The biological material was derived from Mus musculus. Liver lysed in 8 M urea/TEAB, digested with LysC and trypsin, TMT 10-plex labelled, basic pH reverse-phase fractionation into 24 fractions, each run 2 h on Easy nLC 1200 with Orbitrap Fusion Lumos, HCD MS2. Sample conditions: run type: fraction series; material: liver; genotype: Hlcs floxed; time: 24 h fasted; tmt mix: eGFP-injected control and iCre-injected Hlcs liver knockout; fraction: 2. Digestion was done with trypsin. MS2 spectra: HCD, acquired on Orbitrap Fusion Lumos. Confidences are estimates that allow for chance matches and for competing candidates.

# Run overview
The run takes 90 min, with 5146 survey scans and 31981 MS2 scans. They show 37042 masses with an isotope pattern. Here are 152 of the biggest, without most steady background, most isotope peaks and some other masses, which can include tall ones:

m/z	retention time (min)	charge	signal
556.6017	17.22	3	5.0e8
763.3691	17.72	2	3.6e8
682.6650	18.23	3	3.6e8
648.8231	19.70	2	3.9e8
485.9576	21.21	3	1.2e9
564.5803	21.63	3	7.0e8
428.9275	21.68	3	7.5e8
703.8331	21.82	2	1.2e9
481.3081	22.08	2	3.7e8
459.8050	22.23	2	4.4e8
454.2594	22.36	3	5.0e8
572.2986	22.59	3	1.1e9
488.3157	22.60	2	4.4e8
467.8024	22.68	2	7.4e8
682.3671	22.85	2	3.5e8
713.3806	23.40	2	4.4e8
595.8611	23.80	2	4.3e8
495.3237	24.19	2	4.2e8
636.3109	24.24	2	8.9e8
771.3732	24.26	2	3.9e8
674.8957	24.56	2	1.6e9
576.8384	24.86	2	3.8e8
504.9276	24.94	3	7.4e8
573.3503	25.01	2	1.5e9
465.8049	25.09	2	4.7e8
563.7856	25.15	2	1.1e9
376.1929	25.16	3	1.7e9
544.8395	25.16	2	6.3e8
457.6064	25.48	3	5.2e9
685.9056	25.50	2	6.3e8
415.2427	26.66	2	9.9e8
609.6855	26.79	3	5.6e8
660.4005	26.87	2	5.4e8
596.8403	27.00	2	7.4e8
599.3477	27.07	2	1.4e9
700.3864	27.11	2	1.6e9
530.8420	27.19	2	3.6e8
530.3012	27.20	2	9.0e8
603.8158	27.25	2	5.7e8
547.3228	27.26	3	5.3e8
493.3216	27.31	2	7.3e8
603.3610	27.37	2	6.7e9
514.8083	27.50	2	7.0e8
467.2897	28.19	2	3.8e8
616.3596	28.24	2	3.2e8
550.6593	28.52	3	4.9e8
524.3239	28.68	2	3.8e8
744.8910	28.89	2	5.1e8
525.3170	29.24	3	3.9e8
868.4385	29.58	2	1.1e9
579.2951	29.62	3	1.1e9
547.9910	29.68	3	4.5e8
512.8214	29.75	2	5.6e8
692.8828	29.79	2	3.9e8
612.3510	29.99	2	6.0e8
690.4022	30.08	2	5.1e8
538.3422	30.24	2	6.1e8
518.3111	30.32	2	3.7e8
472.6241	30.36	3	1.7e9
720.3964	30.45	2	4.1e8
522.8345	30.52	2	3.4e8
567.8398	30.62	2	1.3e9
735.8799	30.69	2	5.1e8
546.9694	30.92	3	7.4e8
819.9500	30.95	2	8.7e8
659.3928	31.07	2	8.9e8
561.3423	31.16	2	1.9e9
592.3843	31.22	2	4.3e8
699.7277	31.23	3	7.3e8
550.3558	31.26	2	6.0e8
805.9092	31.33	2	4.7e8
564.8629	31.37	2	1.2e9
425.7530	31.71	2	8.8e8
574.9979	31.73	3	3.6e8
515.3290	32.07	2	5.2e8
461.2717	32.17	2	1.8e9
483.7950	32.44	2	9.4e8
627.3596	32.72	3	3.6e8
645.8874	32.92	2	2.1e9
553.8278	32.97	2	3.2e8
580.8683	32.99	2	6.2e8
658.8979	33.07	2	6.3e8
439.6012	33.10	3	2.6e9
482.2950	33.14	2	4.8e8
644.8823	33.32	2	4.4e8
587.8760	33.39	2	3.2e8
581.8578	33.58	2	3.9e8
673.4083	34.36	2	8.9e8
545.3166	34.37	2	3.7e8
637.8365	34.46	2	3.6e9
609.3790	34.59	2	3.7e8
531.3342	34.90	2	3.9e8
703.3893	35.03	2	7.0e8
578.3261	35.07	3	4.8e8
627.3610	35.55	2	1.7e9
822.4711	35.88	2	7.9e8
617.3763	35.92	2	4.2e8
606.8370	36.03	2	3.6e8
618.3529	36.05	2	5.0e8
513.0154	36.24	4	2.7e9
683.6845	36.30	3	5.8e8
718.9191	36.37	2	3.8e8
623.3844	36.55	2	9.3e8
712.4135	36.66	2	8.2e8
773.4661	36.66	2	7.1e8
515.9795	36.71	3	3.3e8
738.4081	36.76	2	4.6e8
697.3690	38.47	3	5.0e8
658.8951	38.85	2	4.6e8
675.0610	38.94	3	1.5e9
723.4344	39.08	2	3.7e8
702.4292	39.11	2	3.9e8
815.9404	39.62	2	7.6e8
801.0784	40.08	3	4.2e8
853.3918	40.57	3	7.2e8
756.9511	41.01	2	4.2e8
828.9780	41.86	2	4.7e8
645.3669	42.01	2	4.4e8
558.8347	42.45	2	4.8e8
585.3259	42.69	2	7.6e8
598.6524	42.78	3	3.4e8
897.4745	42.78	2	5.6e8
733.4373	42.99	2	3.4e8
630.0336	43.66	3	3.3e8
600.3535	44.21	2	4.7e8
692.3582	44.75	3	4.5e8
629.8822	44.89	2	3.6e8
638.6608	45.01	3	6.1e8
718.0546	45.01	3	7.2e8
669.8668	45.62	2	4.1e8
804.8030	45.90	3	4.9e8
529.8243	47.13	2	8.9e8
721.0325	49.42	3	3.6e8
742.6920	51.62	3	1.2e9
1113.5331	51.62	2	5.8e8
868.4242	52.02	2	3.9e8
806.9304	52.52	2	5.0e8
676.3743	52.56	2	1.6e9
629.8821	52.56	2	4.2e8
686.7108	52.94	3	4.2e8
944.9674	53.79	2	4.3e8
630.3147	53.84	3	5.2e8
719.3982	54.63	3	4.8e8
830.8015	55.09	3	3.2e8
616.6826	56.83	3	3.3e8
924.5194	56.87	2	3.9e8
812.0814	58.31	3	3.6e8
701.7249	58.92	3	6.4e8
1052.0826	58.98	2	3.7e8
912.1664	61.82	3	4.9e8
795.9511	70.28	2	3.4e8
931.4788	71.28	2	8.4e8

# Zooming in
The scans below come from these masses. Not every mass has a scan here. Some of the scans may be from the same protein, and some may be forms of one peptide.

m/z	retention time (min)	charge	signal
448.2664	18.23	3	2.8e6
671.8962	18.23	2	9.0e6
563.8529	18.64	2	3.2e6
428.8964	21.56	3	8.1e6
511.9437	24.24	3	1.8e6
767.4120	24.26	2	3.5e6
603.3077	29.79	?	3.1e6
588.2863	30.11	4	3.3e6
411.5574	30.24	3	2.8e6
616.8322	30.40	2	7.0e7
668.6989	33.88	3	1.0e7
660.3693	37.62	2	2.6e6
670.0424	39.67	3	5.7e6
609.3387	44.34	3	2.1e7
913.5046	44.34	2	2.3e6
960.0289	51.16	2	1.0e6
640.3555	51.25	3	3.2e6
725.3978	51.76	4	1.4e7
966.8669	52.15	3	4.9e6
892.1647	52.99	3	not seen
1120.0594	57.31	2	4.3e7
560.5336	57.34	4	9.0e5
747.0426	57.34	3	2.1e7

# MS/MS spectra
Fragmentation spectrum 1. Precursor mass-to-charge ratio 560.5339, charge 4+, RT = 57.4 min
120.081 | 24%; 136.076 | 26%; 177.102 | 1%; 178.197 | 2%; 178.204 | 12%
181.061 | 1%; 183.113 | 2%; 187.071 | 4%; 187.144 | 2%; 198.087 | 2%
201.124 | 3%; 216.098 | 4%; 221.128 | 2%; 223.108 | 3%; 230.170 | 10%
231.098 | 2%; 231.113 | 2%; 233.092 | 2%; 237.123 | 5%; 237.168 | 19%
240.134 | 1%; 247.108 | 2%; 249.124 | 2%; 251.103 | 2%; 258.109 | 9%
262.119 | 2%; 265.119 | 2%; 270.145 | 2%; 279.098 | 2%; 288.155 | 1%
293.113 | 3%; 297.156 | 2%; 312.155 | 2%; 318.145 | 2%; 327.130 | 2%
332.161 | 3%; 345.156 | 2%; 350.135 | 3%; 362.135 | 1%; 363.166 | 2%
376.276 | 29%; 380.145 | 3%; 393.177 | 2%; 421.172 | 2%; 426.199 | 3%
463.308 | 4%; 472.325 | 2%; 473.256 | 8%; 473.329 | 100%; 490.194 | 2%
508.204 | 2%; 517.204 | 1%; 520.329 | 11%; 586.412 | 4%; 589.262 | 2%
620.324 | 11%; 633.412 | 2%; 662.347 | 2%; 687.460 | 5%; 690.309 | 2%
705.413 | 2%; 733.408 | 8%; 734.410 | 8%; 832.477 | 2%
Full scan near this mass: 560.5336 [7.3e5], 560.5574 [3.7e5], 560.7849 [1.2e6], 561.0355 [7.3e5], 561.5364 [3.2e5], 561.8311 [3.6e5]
Best hit: AGEYSVTYDGFNTFTIPK[TMT6plex]
Certainty: good
Protein: Major urinary protein 17 (Mup17, B5X0G2) (or a close relative)
Labelled peaks:
ion	m/z
y1	376.276
y2	473.329
y2(2+)	237.168
y3	586.412
y4	687.460
b3	258.109
b4	421.172
b5	508.204
b5-H2O	490.194
b6-H2O	589.262
b7-H2O	690.309
a4	393.177
VT-H2O internal	183.113
GE internal	187.071
NT-H2O internal	198.087
VT internal	201.124
NT internal	216.098
TF-CO internal	221.128
YS-CO internal	223.108
TF-H2O internal	231.113
YS-H2O internal	233.092
TY-CO internal	237.123
TY-H2O internal	247.108
TF internal	249.124
YS internal	251.103
FN internal	262.119
TY internal	265.119
SVT-H2O internal	270.145
YD internal	279.098
SVT internal	288.155
EY internal	293.113
FNT-H2O internal	345.156
GEY internal	350.135
EYS-H2O internal	362.135
FNT internal	363.166
EYS internal	380.145
imm. F	120.081
imm. Y	136.076
intact tag	230.170

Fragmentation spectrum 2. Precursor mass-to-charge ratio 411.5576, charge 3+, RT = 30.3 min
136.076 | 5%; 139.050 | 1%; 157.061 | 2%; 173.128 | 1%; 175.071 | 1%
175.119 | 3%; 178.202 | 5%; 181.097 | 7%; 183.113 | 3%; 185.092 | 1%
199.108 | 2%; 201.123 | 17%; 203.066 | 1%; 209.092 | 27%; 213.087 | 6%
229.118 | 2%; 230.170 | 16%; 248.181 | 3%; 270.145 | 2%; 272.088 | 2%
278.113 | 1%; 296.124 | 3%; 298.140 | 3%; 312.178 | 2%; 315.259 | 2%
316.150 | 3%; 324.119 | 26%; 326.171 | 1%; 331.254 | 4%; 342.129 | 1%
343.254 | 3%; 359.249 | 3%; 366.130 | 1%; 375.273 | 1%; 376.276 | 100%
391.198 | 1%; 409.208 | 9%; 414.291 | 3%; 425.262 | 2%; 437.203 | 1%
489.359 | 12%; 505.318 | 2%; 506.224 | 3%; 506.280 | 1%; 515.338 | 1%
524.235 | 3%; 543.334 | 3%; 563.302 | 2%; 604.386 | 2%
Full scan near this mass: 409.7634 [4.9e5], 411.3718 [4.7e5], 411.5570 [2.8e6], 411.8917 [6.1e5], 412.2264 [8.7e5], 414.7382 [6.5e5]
Best hit: EPDLSSDIK[TMT6plex]
Certainty: firm
Protein: Major urinary protein 17 (Mup17, B5X0G2) (or a close relative)
Labelled peaks:
ion	m/z
y1	376.276
y2	489.359
y3	604.386
b3	342.129
y1-NH3	359.249
b2-H2O	209.092
b3-H2O	324.119
b4-H2O	437.203
b5-H2O	524.235
a2	199.108
SS-H2O internal	157.061
LS-CO internal	173.128
SS internal	175.071
LS-H2O internal	183.113
PD-CO internal	185.092
LS internal	201.123
SD internal	203.066
PD internal	213.087
DL internal	229.118
DLS-H2O internal	298.140
DLS internal	316.150
PDL internal	326.171
intact tag	230.170

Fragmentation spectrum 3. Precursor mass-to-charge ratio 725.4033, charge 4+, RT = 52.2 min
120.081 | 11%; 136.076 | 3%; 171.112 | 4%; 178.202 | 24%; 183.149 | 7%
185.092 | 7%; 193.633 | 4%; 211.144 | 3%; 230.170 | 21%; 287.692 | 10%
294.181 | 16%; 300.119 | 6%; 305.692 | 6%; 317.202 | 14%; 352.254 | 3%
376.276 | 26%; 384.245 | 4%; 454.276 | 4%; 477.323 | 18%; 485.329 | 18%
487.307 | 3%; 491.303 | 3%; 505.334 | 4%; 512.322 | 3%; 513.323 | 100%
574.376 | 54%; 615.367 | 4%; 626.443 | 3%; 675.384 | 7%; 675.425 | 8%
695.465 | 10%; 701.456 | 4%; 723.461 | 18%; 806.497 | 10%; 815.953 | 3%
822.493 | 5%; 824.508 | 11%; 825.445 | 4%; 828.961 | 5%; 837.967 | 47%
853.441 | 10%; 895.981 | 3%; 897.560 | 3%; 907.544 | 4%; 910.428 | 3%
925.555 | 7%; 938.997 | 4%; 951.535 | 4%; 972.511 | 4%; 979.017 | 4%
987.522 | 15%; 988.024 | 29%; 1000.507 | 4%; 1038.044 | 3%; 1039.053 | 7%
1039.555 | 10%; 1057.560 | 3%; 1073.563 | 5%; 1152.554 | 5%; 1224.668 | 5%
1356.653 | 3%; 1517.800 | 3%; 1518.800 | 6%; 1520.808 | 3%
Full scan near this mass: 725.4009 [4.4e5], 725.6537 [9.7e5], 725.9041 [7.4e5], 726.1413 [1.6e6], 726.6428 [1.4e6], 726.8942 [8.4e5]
Best hit: [TMT6plex]-SPVPITTPSDPIDREIEFTPTK[TMT6plex]
Certainty: firm
Protein: Acetyl-CoA carboxylase 2 (Acacb, E9Q4Z2)
Labelled peaks:
ion	m/z
y1	376.276
y2	477.323
y3	574.376
y3(2+)	287.692
y4	675.425
y5	822.493
y6	951.535
y9(2+)	675.384
y12(2+)	837.967
y14(2+)	938.997
y15(2+)	987.522
y16(2+)	1038.044
b1	317.202
b3	513.323
b5	723.461
b6	824.508
b7	925.555
b10	1224.668
b17(2+)	1039.053
y12-H2O(2+)	828.961
y15-NH3(2+)	979.017
b6-H2O	806.497
b7-H2O	907.544
a3	485.329
a5	695.465
a7	897.560
PI-CO internal	183.149
PS internal	185.092
PI internal	211.144
PVP internal	294.181
PSD internal	300.119
imm. F	120.081
intact tag	230.170
y15(2+) 13C	988.024
b17(2+) 13C	1039.555

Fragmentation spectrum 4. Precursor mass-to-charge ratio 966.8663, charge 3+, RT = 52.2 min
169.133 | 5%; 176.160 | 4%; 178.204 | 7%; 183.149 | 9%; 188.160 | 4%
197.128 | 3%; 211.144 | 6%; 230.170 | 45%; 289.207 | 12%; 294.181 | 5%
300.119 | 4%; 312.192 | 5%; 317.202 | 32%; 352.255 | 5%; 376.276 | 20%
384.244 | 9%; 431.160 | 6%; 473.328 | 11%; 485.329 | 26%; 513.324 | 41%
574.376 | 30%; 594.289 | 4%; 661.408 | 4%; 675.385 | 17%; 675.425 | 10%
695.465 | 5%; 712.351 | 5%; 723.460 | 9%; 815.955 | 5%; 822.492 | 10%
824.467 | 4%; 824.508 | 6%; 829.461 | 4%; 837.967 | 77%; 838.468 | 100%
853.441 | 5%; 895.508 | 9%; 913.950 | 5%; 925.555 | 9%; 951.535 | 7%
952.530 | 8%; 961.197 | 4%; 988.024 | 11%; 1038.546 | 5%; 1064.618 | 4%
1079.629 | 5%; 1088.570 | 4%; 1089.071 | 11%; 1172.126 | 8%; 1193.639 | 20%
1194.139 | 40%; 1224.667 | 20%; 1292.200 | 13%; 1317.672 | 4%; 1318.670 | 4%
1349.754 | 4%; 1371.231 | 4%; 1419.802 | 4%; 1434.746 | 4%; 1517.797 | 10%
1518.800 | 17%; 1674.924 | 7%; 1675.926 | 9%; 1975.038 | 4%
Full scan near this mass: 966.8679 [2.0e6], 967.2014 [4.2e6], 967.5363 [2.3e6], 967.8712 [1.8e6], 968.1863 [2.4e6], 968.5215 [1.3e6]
Same neutral mass as scan 3, at another charge and at about the same time. Recurring here: scan 3's b10, y1, y3, y4, y5, y6, y9(2+) and y12(2+).
Best hit: [TMT6plex]-SPVPITTPSDPIDREIEFTPTK[TMT6plex]
Certainty: firm
Protein: Acetyl-CoA carboxylase 2 (Acacb, E9Q4Z2)
Labelled peaks:
ion	m/z
y1	376.276
y3	574.376
y4	675.425
y5	822.492
y6	951.535
y7	1064.618
y9	1349.754
y9(2+)	675.385
y12	1674.924
y12(2+)	837.967
y17(2+)	1088.570
b1	317.202
b3	513.324
b5	723.460
b6	824.508
b7	925.555
b10	1224.667
y12-NH3(2+)	829.461
a1	289.207
a3	485.329
a5	695.465
prec-NH3(3+)	961.197
PV-CO internal	169.133
PI-CO internal	183.149
PV internal	197.128
PI internal	211.144
PVP internal	294.181
PSD internal	300.119
PIT internal	312.192
intact tag	230.170
y12(2+) 13C	838.468
y6 13C	952.530
y12 13C	1675.926

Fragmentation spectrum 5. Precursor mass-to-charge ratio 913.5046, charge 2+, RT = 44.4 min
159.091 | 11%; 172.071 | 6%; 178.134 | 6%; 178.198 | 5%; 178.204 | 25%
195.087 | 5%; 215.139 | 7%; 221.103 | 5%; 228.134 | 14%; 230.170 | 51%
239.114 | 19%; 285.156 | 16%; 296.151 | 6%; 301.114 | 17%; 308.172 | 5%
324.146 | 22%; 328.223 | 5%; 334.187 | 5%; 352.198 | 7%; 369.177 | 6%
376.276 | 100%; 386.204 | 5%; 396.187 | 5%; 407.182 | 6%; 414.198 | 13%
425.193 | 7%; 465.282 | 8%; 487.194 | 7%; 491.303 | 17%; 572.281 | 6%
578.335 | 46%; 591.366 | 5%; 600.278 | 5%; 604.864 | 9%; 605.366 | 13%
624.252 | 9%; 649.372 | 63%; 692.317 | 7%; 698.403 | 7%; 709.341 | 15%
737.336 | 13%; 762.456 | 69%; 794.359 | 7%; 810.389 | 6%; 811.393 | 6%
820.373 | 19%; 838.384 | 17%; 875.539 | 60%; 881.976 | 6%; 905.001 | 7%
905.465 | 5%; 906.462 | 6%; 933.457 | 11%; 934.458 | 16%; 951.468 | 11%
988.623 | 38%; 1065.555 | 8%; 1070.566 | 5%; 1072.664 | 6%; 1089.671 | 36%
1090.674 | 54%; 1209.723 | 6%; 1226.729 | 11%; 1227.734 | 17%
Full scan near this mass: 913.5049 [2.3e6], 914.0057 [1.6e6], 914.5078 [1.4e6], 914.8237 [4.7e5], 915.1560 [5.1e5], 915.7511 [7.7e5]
Best hit: INGEWHTIILASDK[TMT6plex]
Certainty: firm
Protein: Major urinary protein 17 (Mup17, B5X0G2) (or a close relative)
Labelled peaks:
ion	m/z
y1	376.276
y2	491.303
y3	578.335
y4	649.372
y5	762.456
y6	875.539
y7	988.623
y8	1089.671
y9	1226.729
b2	228.134
b3	285.156
b4	414.198
b5	600.278
b6	737.336
b7	838.384
b8	951.468
y9-H2O(2+)	604.864
b4-H2O	396.187
b7-H2O	820.373
b8-H2O	933.457
a4	386.204
a5	572.281
a6	709.341
a7	810.389
NG internal	172.071
TI internal	215.139
HT-H2O internal	221.103
HT internal	239.114
WH-CO internal	296.151
NGE internal	301.114
WH internal	324.146
TII internal	328.223
HTI-H2O internal	334.187
HTI internal	352.198
WHT-H2O internal	407.182
WHT internal	425.193
HTII internal	465.282
NGEW internal	487.194
imm. W	159.091
intact tag	230.170
y9 13C	1227.734

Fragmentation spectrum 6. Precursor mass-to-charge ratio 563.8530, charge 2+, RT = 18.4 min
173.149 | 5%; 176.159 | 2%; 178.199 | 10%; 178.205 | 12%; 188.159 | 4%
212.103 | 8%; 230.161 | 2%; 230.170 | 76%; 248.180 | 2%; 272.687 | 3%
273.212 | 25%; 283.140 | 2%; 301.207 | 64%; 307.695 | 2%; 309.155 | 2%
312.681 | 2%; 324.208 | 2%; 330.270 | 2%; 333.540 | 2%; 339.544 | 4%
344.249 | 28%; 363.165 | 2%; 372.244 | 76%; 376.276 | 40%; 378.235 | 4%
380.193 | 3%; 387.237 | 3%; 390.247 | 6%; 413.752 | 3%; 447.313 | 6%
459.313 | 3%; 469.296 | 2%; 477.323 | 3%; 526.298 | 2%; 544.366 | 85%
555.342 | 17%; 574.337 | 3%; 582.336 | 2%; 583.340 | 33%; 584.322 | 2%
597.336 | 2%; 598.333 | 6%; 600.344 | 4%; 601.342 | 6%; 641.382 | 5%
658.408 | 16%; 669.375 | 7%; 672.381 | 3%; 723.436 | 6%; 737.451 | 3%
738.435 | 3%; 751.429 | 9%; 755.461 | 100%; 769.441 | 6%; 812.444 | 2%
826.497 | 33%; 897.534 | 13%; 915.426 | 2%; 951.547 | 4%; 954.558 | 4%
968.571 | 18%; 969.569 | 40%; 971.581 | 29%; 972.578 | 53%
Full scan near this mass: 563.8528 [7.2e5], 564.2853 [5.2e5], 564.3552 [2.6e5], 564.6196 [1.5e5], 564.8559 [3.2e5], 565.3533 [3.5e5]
Best hit: [TMT6plex]-AAPNPAK[TMT6plex]
Certainty: firm
Protein: Double-stranded RNA-binding protein Staufen homolog 1 (Stau1, Q9Z108)
Labelled peaks:
ion	m/z
y1	376.276
y2	447.313
y3	544.366
y4	658.408
y5	755.461
y5(2+)	378.235
y6	826.497
y6(2+)	413.752
b1	301.207
b2	372.244
b3	469.296
b4	583.340
b6	751.429
y4-NH3	641.382
y5-NH3	738.435
a1	273.212
a2	344.249
a6	723.436
prec-NH3(2+)	555.342
PN internal	212.103
APN internal	283.140
PNP internal	309.155
APNP internal	380.193
intact tag	230.170

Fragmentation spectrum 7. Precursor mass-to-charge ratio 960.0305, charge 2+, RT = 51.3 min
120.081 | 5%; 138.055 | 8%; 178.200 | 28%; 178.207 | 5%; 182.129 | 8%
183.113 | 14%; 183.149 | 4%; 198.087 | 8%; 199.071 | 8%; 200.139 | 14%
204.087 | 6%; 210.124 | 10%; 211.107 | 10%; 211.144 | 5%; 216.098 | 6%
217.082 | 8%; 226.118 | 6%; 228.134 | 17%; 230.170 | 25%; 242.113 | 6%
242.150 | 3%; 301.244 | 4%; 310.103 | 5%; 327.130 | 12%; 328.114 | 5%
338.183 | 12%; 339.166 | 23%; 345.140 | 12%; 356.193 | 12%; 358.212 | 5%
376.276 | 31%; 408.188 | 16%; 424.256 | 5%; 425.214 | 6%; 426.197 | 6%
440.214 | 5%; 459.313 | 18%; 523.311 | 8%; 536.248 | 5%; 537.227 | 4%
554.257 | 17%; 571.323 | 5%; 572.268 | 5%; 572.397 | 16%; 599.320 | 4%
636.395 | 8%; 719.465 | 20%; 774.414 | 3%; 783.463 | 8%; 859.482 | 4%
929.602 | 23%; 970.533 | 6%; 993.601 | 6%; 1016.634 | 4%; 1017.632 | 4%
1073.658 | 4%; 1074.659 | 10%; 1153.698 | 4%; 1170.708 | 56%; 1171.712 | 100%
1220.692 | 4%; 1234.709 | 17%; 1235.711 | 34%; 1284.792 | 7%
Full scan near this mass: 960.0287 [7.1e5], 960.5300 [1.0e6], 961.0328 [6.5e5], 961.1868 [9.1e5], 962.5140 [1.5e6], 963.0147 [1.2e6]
Best hit: QVQSEIPGSPIFLM[Oxidation]K[TMT6plex]
Certainty: firm
Protein: Acetyl-CoA carboxylase 2 (Acacb, E9Q4Z2)
Labelled peaks:
ion	m/z
y1	376.276
y2	523.311
y3	636.395
y4	783.463
y6	993.601
y9	1234.709
b2	228.134
b3	356.193
b5	572.268
y2-CH4SO	459.313
y3-CH4SO	572.397
y4-CH4SO	719.465
y6-CH4SO	929.602
y7-CH4SO	1016.634
y8-CH4SO	1073.658
y9-CH4SO	1170.708
b2-H2O	210.124
b2-NH3	211.107
b3-H2O	338.183
b3-NH3	339.166
b4-H2O	425.214
b4-NH3	426.197
b5-H2O	554.257
a2	200.139
PGS internal	242.113
QSE-H2O internal	327.130
QSE internal	345.140
PIF internal	358.212
PGSPIF internal	599.320
imm. F	120.081
intact tag	230.170
y7-CH4SO 13C	1017.632

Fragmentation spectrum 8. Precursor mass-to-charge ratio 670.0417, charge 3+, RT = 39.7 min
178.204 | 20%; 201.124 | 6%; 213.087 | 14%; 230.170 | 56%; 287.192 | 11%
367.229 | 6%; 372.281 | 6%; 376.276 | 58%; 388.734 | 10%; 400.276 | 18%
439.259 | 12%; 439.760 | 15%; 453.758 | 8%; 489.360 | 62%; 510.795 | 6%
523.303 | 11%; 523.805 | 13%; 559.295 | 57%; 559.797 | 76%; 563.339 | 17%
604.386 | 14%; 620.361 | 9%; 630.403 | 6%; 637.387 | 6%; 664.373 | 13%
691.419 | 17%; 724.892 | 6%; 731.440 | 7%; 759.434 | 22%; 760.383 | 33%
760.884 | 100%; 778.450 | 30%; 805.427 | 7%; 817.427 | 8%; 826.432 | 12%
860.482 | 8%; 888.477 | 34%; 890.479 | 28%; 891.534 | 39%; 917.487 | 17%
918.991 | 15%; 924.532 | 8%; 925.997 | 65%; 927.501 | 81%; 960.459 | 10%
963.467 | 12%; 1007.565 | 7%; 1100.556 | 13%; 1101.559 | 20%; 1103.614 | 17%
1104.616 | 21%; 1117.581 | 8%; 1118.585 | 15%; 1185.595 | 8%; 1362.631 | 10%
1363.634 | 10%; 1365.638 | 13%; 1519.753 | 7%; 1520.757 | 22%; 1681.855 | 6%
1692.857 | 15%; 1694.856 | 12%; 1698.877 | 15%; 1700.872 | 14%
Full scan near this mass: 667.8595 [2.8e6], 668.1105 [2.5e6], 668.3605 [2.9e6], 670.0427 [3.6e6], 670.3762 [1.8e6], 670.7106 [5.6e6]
Against scan 2, the neutral mass is about 775.45 Da heavier. The peaks in common include that scan's y1, y2 and y3. Moved by the same mass: that scan's b3 to 1117.581 (b8 here).
Best hit: [TMT6plex]-GLYGREPDLSSDIK[TMT6plex]
Certainty: firm
Protein: Major urinary protein 17 (Mup17, B5X0G2) (or a close relative)
Labelled peaks:
ion	m/z
y1	376.276
y2	489.360
y3	604.386
y4	691.419
y5	778.450
y6	891.534
y8	1103.614
b1	287.192
b2	400.276
b3	563.339
b4	620.361
b5(2+)	388.734
b8	1117.581
b8(2+)	559.295
b12	1519.753
b12(2+)	760.383
b5-NH3	759.434
b6-NH3	888.477
b8-NH3	1100.556
a2	372.281
prec-NH3(3+)	664.373
intact tag	230.170
b8(2+) 13C	559.797
y8 13C	1104.616

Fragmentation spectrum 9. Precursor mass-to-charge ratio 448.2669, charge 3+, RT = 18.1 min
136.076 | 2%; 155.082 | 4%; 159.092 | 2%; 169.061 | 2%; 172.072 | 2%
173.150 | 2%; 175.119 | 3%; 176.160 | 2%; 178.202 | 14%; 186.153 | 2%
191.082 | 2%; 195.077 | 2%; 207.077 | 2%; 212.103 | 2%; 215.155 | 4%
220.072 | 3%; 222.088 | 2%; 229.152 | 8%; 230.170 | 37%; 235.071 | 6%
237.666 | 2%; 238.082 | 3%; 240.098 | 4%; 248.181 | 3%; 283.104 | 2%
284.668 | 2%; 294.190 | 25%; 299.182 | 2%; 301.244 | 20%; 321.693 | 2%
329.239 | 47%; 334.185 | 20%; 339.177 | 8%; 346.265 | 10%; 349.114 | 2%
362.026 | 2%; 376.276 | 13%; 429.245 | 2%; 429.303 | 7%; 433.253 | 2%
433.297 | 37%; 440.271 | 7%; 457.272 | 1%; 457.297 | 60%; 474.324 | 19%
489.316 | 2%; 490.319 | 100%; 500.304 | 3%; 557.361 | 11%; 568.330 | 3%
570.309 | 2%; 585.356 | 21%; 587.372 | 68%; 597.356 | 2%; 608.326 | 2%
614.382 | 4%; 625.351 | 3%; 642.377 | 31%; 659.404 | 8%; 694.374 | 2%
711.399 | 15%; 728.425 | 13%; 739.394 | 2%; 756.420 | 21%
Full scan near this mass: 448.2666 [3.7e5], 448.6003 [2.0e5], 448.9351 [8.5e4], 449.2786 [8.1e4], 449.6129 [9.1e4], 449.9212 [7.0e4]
Best hit: [TMT6plex]-VQQGNPGGK[TMT6plex]
Certainty: firm
Protein: Lipoma-preferred partner homolog (Lpp, Q8BFW7)
Labelled peaks:
ion	m/z
y1	376.276
y2	433.297
y3	490.319
y4	587.372
y4(2+)	294.190
b1	329.239
b2	457.297
b3	585.356
b4	642.377
b5	756.420
b2-NH3	440.271
b3-NH3	568.330
b4-NH3	625.351
b5-NH3	739.394
a1	301.244
a2	429.303
a3	557.361
a4	614.382
a5	728.425
PG internal	155.082
GN internal	172.072
NP internal	212.103
intact tag	230.170

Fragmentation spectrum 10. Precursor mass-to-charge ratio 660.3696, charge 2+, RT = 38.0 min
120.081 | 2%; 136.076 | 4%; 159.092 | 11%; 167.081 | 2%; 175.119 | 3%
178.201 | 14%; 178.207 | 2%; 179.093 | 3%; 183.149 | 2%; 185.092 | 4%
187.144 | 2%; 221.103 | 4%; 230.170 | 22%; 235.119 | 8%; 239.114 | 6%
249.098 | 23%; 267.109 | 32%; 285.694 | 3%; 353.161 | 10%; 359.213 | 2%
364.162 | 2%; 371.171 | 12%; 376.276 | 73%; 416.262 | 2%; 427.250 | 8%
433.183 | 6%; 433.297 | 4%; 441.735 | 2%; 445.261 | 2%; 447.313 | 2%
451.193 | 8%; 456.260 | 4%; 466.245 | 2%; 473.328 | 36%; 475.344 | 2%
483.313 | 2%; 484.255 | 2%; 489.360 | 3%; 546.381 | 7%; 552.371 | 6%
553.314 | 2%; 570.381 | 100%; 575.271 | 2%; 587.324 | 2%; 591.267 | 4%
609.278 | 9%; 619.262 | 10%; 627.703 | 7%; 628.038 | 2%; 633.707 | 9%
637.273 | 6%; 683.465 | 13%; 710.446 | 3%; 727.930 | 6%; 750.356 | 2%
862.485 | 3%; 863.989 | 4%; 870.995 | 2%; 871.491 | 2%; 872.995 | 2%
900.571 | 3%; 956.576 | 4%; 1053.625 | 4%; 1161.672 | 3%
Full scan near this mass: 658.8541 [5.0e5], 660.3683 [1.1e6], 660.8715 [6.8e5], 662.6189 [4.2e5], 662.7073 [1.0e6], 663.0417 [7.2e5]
Best hit: [Acetyl]-SHPSWLPPK[TMT6plex]
Certainty: firm
Protein: Lipoma-preferred partner homolog (Lpp, Q8BFW7)
Labelled peaks:
ion	m/z
y1	376.276
y2	473.328
y3	570.381
y4	683.465
y6	956.576
y7	1053.625
b2	267.109
b3	364.162
b4	451.193
b5	637.273
b6	750.356
y3-H2O	552.371
b2-H2O	249.098
b4-H2O	433.183
b5-H2O	619.262
a2	239.114
a5	609.278
PS-H2O internal	167.081
PS internal	185.092
HP internal	235.119
PSW-H2O internal	353.161
PSW internal	371.171
PSWL internal	484.255
imm. W	159.092
intact tag	230.170

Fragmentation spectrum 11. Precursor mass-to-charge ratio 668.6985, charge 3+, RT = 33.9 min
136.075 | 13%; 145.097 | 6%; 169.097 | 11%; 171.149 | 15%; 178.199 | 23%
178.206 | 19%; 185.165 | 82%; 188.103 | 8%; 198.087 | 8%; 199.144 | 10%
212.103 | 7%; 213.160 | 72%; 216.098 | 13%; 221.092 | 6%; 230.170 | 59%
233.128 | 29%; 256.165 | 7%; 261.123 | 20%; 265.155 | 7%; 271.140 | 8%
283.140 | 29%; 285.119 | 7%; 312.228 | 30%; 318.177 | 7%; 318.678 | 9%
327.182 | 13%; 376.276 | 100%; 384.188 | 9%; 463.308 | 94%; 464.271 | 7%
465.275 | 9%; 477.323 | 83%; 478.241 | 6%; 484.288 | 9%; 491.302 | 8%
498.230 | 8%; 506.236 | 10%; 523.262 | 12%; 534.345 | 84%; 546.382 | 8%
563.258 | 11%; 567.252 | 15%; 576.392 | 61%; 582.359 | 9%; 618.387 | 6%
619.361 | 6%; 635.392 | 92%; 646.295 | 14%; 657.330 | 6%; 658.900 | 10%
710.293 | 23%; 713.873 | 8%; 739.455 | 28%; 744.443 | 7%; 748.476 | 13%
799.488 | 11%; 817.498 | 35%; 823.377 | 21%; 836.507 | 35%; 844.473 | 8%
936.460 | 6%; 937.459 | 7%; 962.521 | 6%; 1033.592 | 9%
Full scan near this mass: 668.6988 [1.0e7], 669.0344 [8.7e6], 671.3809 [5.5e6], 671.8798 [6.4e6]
Best hit: QGSLHGM[Oxidation]LINTPYVTK[TMT6plex]
Certainty: good
Protein: Acetyl-CoA carboxylase 2 (Acacb, E9Q4Z2)
Labelled peaks:
ion	m/z
y1	376.276
y2	477.323
y3	576.392
y4	739.455
y5	836.507
b5	523.262
y7-H2O	1033.592
b5-NH3	506.236
b6-NH3	563.258
b7-NH3	710.293
b8-NH3	823.377
b9-NH3	936.460
imm. Y	136.075
intact tag	230.170
b9-NH3 13C	937.459

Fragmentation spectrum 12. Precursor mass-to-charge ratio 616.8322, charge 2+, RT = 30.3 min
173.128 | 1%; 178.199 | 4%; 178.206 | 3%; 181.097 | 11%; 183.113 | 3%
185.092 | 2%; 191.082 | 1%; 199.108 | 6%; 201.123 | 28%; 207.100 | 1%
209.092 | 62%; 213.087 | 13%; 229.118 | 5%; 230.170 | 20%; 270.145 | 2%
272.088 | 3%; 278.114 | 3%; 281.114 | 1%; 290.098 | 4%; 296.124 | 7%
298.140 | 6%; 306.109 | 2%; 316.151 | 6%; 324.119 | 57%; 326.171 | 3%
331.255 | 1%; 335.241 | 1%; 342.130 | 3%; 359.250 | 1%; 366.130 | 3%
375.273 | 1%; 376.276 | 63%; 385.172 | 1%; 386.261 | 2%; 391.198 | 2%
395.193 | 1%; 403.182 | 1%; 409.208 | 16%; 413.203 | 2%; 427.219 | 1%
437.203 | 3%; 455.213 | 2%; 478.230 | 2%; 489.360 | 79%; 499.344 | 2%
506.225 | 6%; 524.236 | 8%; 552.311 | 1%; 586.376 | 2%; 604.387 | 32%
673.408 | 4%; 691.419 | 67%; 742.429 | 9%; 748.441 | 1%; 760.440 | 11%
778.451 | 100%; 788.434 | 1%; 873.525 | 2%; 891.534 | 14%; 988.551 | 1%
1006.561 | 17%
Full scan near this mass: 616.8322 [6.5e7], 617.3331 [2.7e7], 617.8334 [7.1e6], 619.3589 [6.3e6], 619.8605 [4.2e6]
The same neutral mass as scan 2, at another charge and at about the same time. Shared peaks include scan 2's b3, y1, y2 and y3.
Best hit: EPDLSSDIK[TMT6plex]
Certainty: firm
Protein: Major urinary protein 17 (Mup17, B5X0G2) (or a close relative)
Labelled peaks:
ion	m/z
y1	376.276
y2	489.360
y3	604.387
y4	691.419
y5	778.451
y6	891.534
y7	1006.561
y8(2+)	552.311
b3	342.130
b4	455.213
y1-NH3	359.250
y3-H2O	586.376
y4-H2O	673.408
y5-H2O	760.440
y6-H2O	873.525
y7-H2O	988.551
b2-H2O	209.092
b3-H2O	324.119
b4-H2O	437.203
b5-H2O	524.236
a2	199.108
a4	427.219
LS-CO internal	173.128
LS-H2O internal	183.113
PD-CO internal	185.092
LS internal	201.123
PD internal	213.087
DL internal	229.118
SSD-H2O internal	272.088
SSD internal	290.098
DLS-H2O internal	298.140
DLS internal	316.151
PDL internal	326.171
DLSS internal	403.182
PDLS internal	413.203
intact tag	230.170

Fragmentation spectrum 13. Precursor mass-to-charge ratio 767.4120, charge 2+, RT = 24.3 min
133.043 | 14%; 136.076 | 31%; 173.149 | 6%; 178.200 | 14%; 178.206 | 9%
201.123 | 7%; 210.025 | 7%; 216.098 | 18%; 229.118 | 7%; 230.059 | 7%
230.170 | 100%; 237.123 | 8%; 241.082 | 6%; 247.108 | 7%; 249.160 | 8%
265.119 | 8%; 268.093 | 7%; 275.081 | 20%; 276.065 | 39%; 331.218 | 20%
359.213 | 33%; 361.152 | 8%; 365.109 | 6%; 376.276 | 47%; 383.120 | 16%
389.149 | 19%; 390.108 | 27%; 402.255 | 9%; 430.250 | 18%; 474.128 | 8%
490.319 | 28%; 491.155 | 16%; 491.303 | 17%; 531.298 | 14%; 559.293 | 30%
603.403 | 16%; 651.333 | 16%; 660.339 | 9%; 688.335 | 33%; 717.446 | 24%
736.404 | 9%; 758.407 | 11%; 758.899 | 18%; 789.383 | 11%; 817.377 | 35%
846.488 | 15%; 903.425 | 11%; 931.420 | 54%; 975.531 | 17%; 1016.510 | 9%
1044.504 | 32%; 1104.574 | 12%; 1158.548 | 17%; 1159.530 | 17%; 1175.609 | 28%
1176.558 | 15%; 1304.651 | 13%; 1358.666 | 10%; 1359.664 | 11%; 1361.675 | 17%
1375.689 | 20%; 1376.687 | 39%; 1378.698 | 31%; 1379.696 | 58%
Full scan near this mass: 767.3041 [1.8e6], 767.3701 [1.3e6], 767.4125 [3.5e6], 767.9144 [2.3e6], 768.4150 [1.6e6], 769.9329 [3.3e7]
Best hit: [TMT6plex]-EAEEENLNK[TMT6plex]
Certainty: firm
Protein: Double-stranded RNA-binding protein Staufen homolog 1 (Stau1, Q9Z108)
Labelled peaks:
ion	m/z
y1	376.276
y2	490.319
y3	603.403
y4	717.446
y5	846.488
y6	975.531
y7	1104.574
y8	1175.609
b1	359.213
b2	430.250
b3	559.293
b4	688.335
b5	817.377
b6	931.420
b7	1044.504
b8	1158.548
a1	331.218
a2	402.255
a3	531.298
a4	660.339
a5	789.383
a6	903.425
a7	1016.510
prec-H2O(2+)	758.407
prec-NH3(2+)	758.899
intact tag	230.170

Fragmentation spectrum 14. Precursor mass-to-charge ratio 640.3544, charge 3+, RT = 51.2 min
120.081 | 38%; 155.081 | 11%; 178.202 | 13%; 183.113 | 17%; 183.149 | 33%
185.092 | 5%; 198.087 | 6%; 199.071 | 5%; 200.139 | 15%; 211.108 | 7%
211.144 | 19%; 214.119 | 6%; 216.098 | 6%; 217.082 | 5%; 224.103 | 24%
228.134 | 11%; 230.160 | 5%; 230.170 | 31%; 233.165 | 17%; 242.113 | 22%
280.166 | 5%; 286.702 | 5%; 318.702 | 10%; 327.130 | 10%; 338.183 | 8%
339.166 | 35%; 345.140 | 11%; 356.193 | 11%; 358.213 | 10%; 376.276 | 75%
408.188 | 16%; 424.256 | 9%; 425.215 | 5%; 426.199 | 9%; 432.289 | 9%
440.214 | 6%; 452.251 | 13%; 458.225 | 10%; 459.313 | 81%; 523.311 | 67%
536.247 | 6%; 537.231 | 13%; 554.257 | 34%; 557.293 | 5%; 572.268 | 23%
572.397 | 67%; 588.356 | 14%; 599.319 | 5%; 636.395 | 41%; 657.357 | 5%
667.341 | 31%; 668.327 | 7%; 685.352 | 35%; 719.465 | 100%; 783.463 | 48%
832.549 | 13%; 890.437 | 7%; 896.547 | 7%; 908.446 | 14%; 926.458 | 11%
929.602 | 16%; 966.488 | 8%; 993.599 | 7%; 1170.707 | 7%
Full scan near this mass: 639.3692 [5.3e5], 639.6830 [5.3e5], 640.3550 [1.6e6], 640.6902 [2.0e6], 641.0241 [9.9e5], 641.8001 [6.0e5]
The same neutral mass as scan 7, in a different charge state and at about the same time. Recurring here: that scan's b2, b3, b5, y1, y2, y3, y4 and y6.
Best hit: QVQSEIPGSPIFLM[Oxidation]K[TMT6plex]
Certainty: firm
Protein: Acetyl-CoA carboxylase 2 (Acacb, E9Q4Z2)
Labelled peaks:
ion	m/z
y1	376.276
y2	523.311
y3	636.395
y3(2+)	318.702
y4	783.463
y5	896.547
y6	993.599
b2	228.134
b3	356.193
b5	572.268
b6	685.352
b9	926.458
y2-CH4SO	459.313
y3-CH4SO	572.397
y3-CH4SO(2+)	286.702
y4-CH4SO	719.465
y5-CH4SO	832.549
y6-CH4SO	929.602
y9-CH4SO	1170.707
b2-NH3	211.108
b3-H2O	338.183
b3-NH3	339.166
b4-H2O	425.215
b4-NH3	426.199
b5-H2O	554.257
b6-H2O	667.341
b6-NH3	668.327
b9-H2O	908.446
a2	200.139
a6	657.357
PG internal	155.081
IP-CO internal	183.149
SP internal	185.092
QS-H2O internal	198.087
SE-H2O internal	199.071
IP internal	211.144
QS internal	216.098
SE internal	217.082
PGS-H2O internal	224.103
PGS internal	242.113
QSE-H2O internal	327.130
QSE internal	345.140
PIF internal	358.213
PGSPI internal	452.251
QSEI internal	458.225
PGSPIF internal	599.319
imm. F	120.081
intact tag	230.170

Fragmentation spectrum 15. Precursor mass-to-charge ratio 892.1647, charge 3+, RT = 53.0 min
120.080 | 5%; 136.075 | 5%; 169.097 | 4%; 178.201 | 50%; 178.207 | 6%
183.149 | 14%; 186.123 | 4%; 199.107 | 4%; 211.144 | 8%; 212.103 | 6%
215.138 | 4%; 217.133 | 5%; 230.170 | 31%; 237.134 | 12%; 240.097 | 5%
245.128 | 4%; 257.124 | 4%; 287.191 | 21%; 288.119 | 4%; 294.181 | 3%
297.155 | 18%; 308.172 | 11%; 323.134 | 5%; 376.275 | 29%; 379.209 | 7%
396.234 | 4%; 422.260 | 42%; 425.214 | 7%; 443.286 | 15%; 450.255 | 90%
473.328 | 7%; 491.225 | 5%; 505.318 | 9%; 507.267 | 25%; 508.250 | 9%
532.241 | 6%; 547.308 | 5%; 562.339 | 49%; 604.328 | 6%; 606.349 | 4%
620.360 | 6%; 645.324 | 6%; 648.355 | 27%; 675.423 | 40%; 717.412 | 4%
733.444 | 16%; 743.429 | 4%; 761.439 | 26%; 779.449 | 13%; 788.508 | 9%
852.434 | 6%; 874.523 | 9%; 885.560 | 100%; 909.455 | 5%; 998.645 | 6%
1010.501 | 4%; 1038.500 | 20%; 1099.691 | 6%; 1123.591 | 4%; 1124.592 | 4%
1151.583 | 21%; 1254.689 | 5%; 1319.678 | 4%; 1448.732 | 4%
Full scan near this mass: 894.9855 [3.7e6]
Best hit: VHAAQPFTGELPAQQTLPILGEK[TMT6plex]
Certainty: firm
Protein: Acetyl-CoA carboxylase 2 (Acacb, E9Q4Z2)
Labelled peaks:
ion	m/z
y1	376.275
y2	505.318
y3	562.339
y4	675.423
y5	788.508
y6	885.560
y6(2+)	443.286
y7	998.645
y8	1099.691
b2	237.134
b3	308.172
b4	379.209
b5	507.267
b8	852.434
b9	909.455
b10	1038.500
b11	1151.583
b13	1319.678
a10	1010.501
a11	1123.591
PA internal	169.097
LP-CO internal	183.149
LP internal	211.144
TL internal	215.138
PF-CO internal	217.133
PF internal	245.128
QQ internal	257.124
TGE internal	288.119
AQP internal	297.155
PAQQ internal	425.214
PFTGE internal	532.241
PFTGEL internal	645.324
imm. F	120.080
intact tag	230.170
a11 13C	1124.592

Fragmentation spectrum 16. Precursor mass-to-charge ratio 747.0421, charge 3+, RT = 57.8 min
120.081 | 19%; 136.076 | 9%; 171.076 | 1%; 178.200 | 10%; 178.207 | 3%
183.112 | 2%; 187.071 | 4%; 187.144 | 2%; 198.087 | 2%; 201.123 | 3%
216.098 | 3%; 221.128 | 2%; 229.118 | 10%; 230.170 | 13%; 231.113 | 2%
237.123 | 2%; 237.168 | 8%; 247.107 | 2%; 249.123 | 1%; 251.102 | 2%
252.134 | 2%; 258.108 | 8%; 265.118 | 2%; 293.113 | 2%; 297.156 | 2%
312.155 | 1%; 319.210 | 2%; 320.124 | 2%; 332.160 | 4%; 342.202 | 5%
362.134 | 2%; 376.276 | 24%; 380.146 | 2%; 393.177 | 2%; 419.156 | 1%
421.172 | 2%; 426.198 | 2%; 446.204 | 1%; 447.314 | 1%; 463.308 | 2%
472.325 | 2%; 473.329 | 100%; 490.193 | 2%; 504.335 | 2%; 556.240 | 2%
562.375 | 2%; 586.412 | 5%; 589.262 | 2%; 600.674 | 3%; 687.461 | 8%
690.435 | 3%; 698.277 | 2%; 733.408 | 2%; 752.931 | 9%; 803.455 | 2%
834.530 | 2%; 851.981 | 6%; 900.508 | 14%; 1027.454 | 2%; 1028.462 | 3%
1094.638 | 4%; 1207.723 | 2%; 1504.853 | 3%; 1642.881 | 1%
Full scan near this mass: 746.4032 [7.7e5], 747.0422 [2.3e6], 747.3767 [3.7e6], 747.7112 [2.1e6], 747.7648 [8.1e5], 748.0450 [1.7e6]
Same neutral mass as scan 1, in a different charge state and at about the same time. Shared peaks include scan 1's b3, b4, y1, y2, y2(2+), y3 and y4.
Best hit: AGEYSVTYDGFNTFTIPK[TMT6plex]
Certainty: good
Protein: Major urinary protein 17 (Mup17, B5X0G2) (or a close relative)
Labelled peaks:
ion	m/z
y1	376.276
y2	473.329
y2(2+)	237.168
y3	586.412
y4	687.461
y5	834.530
b3	258.108
b4	421.172
b5-H2O	490.193
b6-H2O	589.262
a4	393.177
VT-H2O internal	183.112
GE internal	187.071
NT-H2O internal	198.087
VT internal	201.123
NT internal	216.098
TF-CO internal	221.128
TF-H2O internal	231.113
TY-CO internal	237.123
TY-H2O internal	247.107
TF internal	249.123
YS internal	251.102
TY internal	265.118
EY internal	293.113
DGF internal	320.124
EYS-H2O internal	362.134
EYS internal	380.146
imm. F	120.081
imm. Y	136.076
intact tag	230.170

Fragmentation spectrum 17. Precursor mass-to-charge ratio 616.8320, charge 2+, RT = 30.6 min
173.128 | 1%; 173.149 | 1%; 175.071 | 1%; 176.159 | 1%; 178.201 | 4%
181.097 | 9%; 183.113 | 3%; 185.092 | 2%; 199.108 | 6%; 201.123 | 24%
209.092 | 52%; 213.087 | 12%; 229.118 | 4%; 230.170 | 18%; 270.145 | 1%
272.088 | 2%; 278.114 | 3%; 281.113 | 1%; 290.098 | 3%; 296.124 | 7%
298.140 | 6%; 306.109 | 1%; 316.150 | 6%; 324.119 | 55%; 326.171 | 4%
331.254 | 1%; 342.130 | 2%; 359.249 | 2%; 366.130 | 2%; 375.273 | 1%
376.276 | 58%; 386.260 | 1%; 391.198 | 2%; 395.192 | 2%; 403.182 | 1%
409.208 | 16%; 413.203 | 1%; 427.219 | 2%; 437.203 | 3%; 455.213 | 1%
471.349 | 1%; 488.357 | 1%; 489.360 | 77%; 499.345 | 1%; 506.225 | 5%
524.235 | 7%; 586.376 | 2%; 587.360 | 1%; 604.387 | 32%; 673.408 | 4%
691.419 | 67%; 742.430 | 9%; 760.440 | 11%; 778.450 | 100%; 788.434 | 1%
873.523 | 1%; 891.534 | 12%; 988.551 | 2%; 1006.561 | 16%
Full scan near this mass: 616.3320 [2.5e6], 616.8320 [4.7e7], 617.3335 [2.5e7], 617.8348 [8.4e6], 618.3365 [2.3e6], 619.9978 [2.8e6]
Same precursor as scan 12 and at about the same time. Shared peaks include that scan's b4, y1, y2, y3, y4, y5, y6 and y7.
Best hit: EPDLSSDIK[TMT6plex]
Certainty: firm
Protein: Major urinary protein 17 (Mup17, B5X0G2) (or a close relative)
Labelled peaks:
ion	m/z
y1	376.276
y2	489.360
y3	604.387
y4	691.419
y5	778.450
y6	891.534
y7	1006.561
b3	342.130
b4	455.213
y1-NH3	359.249
y2-H2O	471.349
y3-H2O	586.376
y3-NH3	587.360
y4-H2O	673.408
y5-H2O	760.440
y6-H2O	873.523
y7-H2O	988.551
b2-H2O	209.092
b3-H2O	324.119
b4-H2O	437.203
b5-H2O	524.235
a2	199.108
a4	427.219
LS-CO internal	173.128
SS internal	175.071
LS-H2O internal	183.113
PD-CO internal	185.092
LS internal	201.123
PD internal	213.087
DL internal	229.118
SSD-H2O internal	272.088
SSD internal	290.098
DLS-H2O internal	298.140
DLS internal	316.150
PDL internal	326.171
DLSS internal	403.182
PDLS internal	413.203
intact tag	230.170

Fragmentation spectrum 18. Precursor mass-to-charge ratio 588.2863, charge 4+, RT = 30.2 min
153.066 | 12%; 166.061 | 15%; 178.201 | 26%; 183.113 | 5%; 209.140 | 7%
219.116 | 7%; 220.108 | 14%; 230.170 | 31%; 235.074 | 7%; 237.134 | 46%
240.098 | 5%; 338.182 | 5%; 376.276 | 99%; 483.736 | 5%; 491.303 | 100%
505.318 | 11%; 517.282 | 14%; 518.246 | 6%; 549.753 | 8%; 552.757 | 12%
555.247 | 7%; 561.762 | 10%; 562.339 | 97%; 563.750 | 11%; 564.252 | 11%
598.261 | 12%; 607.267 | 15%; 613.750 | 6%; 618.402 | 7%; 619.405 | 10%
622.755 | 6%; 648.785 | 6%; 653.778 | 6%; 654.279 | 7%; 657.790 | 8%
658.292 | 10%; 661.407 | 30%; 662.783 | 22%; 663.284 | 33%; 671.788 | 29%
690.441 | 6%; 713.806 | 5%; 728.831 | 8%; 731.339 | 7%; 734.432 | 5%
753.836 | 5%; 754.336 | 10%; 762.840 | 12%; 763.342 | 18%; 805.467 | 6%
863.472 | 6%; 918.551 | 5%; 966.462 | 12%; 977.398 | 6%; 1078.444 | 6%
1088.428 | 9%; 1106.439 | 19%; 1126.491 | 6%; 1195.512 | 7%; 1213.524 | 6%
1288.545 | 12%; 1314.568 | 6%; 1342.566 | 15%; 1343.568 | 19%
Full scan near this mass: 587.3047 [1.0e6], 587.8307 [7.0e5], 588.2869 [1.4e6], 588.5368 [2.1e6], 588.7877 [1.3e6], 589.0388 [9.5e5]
Best hit: VHTVRDEEC[Carbamidomethyl]SELSM[Oxidation]VADK[TMT6plex]
Certainty: firm
Protein: Major urinary protein 17 (Mup17, B5X0G2)
Labelled peaks:
ion	m/z
y1	376.276
y2	491.303
y3	562.339
y4	661.407
b2	237.134
b3	338.182
b8	966.462
b8(2+)	483.736
b9	1126.491
b9(2+)	563.750
b10	1213.524
b10(2+)	607.267
b11	1342.566
b11(2+)	671.788
b10-H2O	1195.512
b10-H2O(2+)	598.261
b11-H2O(2+)	662.783
b13-H2O(2+)	762.840
a2	209.140
a11	1314.568
SM[Oxidation] internal	235.074
intact tag	230.170
b9(2+) 13C	564.252
b11-H2O(2+) 13C	663.284
b13-H2O(2+) 13C	763.342
b11 13C	1343.568

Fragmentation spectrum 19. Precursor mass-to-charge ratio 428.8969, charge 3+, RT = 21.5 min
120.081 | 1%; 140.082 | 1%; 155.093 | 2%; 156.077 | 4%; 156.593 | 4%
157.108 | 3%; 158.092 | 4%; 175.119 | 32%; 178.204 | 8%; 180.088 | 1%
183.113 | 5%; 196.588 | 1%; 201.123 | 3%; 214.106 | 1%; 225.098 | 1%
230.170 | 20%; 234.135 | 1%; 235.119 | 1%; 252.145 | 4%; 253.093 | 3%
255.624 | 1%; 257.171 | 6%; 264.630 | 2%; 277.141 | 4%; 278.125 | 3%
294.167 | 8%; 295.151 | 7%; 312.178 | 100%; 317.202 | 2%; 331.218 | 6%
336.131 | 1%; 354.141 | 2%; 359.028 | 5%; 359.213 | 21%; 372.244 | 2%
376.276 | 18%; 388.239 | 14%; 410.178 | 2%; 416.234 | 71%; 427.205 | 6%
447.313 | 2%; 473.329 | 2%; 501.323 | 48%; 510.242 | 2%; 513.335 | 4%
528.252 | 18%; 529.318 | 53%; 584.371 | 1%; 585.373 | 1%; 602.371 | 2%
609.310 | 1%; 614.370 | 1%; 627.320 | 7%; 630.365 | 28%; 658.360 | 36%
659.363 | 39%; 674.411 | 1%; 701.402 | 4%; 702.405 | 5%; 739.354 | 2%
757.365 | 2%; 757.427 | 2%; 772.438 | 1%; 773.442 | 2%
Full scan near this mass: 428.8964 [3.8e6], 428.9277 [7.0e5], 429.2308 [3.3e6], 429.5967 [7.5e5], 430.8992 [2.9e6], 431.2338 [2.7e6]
Best hit: [TMT6plex]-EGLEVTDHR
Certainty: firm
Protein: Acetyl-CoA carboxylase 2 (Acacb, E9Q4Z2)
Labelled peaks:
ion	m/z
y1	175.119
y2	312.178
y2(2+)	156.593
y3	427.205
y3(2+)	214.106
y4	528.252
y4(2+)	264.630
y5	627.320
b1	359.213
b2	416.234
b3	529.318
b4	658.360
b5	757.427
y1-H2O	157.108
y1-NH3	158.092
y2-H2O	294.167
y2-NH3	295.151
y3-NH3	410.178
y4-H2O	510.242
y4-H2O(2+)	255.624
y5-H2O	609.310
a1	331.218
a2	388.239
a3	501.323
VT-H2O internal	183.113
VT internal	201.123
DH-CO internal	225.098
DH internal	253.093
TDH-H2O internal	336.131
TDH internal	354.141
intact tag	230.170
Further peaks fit a co-eluting peptide: [TMT6plex]-SALEAAHK[TMT6plex], 3+, precursor 428.93. Ions: y1 376.276, y2 513.335, y3 584.371, b4 630.365, b5 701.402, b6 772.438

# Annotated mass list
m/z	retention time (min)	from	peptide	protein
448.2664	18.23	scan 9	[TMT6plex]-VQQGNPGGK[TMT6plex]	Lpp
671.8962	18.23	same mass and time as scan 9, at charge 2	[TMT6plex]-VQQGNPGGK[TMT6plex]	Lpp
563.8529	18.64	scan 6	[TMT6plex]-AAPNPAK[TMT6plex]	Stau1
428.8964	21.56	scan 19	[TMT6plex]-EGLEVTDHR	Acacb
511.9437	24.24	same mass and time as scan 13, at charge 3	[TMT6plex]-EAEEENLNK[TMT6plex]	Stau1
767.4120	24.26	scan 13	[TMT6plex]-EAEEENLNK[TMT6plex]	Stau1
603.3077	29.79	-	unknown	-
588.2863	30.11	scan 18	VHTVRDEEC[Carbamidomethyl]SELSM[Oxidation]VADK[TMT6plex]	Mup17
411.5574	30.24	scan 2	EPDLSSDIK[TMT6plex]	Mup17 (or a close relative)
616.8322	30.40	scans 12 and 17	EPDLSSDIK[TMT6plex]	Mup17 (or a close relative)
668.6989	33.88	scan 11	QGSLHGM[Oxidation]LINTPYVTK[TMT6plex]	Acacb
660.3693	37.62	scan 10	[Acetyl]-SHPSWLPPK[TMT6plex]	Lpp
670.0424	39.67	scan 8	[TMT6plex]-GLYGREPDLSSDIK[TMT6plex]	Mup17 (or a close relative)
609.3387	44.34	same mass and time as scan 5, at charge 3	INGEWHTIILASDK[TMT6plex]	Mup17 (or a close relative)
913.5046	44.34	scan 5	INGEWHTIILASDK[TMT6plex]	Mup17 (or a close relative)
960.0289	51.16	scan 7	QVQSEIPGSPIFLM[Oxidation]K[TMT6plex]	Acacb
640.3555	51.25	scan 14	QVQSEIPGSPIFLM[Oxidation]K[TMT6plex]	Acacb
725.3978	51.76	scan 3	[TMT6plex]-SPVPITTPSDPIDREIEFTPTK[TMT6plex]	Acacb
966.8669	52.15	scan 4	[TMT6plex]-SPVPITTPSDPIDREIEFTPTK[TMT6plex]	Acacb
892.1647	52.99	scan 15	VHAAQPFTGELPAQQTLPILGEK[TMT6plex]	Acacb
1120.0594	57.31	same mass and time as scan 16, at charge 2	AGEYSVTYDGFNTFTIPK[TMT6plex]	Mup17 (or a close relative)
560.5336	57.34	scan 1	AGEYSVTYDGFNTFTIPK[TMT6plex]	Mup17 (or a close relative)
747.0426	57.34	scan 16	AGEYSVTYDGFNTFTIPK[TMT6plex]	Mup17 (or a close relative)

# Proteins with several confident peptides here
- Scans 1, 2, 5, 8, 12, 16, 17 and 18: 5 peptides of Major urinary protein 17 (Mup17, B5X0G2). These scans cover residues 33-46, 74-91, 95-112 and 136-149 of its 180 residues. 4 of the peptides could also come from a close relative.
- Scans 3, 4, 7, 11, 14, 15 and 19: 5 peptides of Acetyl-CoA carboxylase 2 (Acacb, E9Q4Z2). These scans cover residues 469-483, 959-981, 1521-1529, 1674-1689 and 2009-2030 of its 2448 residues.
- Scans 6 and 13: 2 peptides of Double-stranded RNA-binding protein Staufen homolog 1 (Stau1, Q9Z108). These scans cover residues 87-95 and 352-358 of its 487 residues.
- Scans 9 and 10: 2 peptides of Lipoma-preferred partner homolog (Lpp, Q8BFW7). These scans cover residues 2-10 and 101-109 of its 613 residues.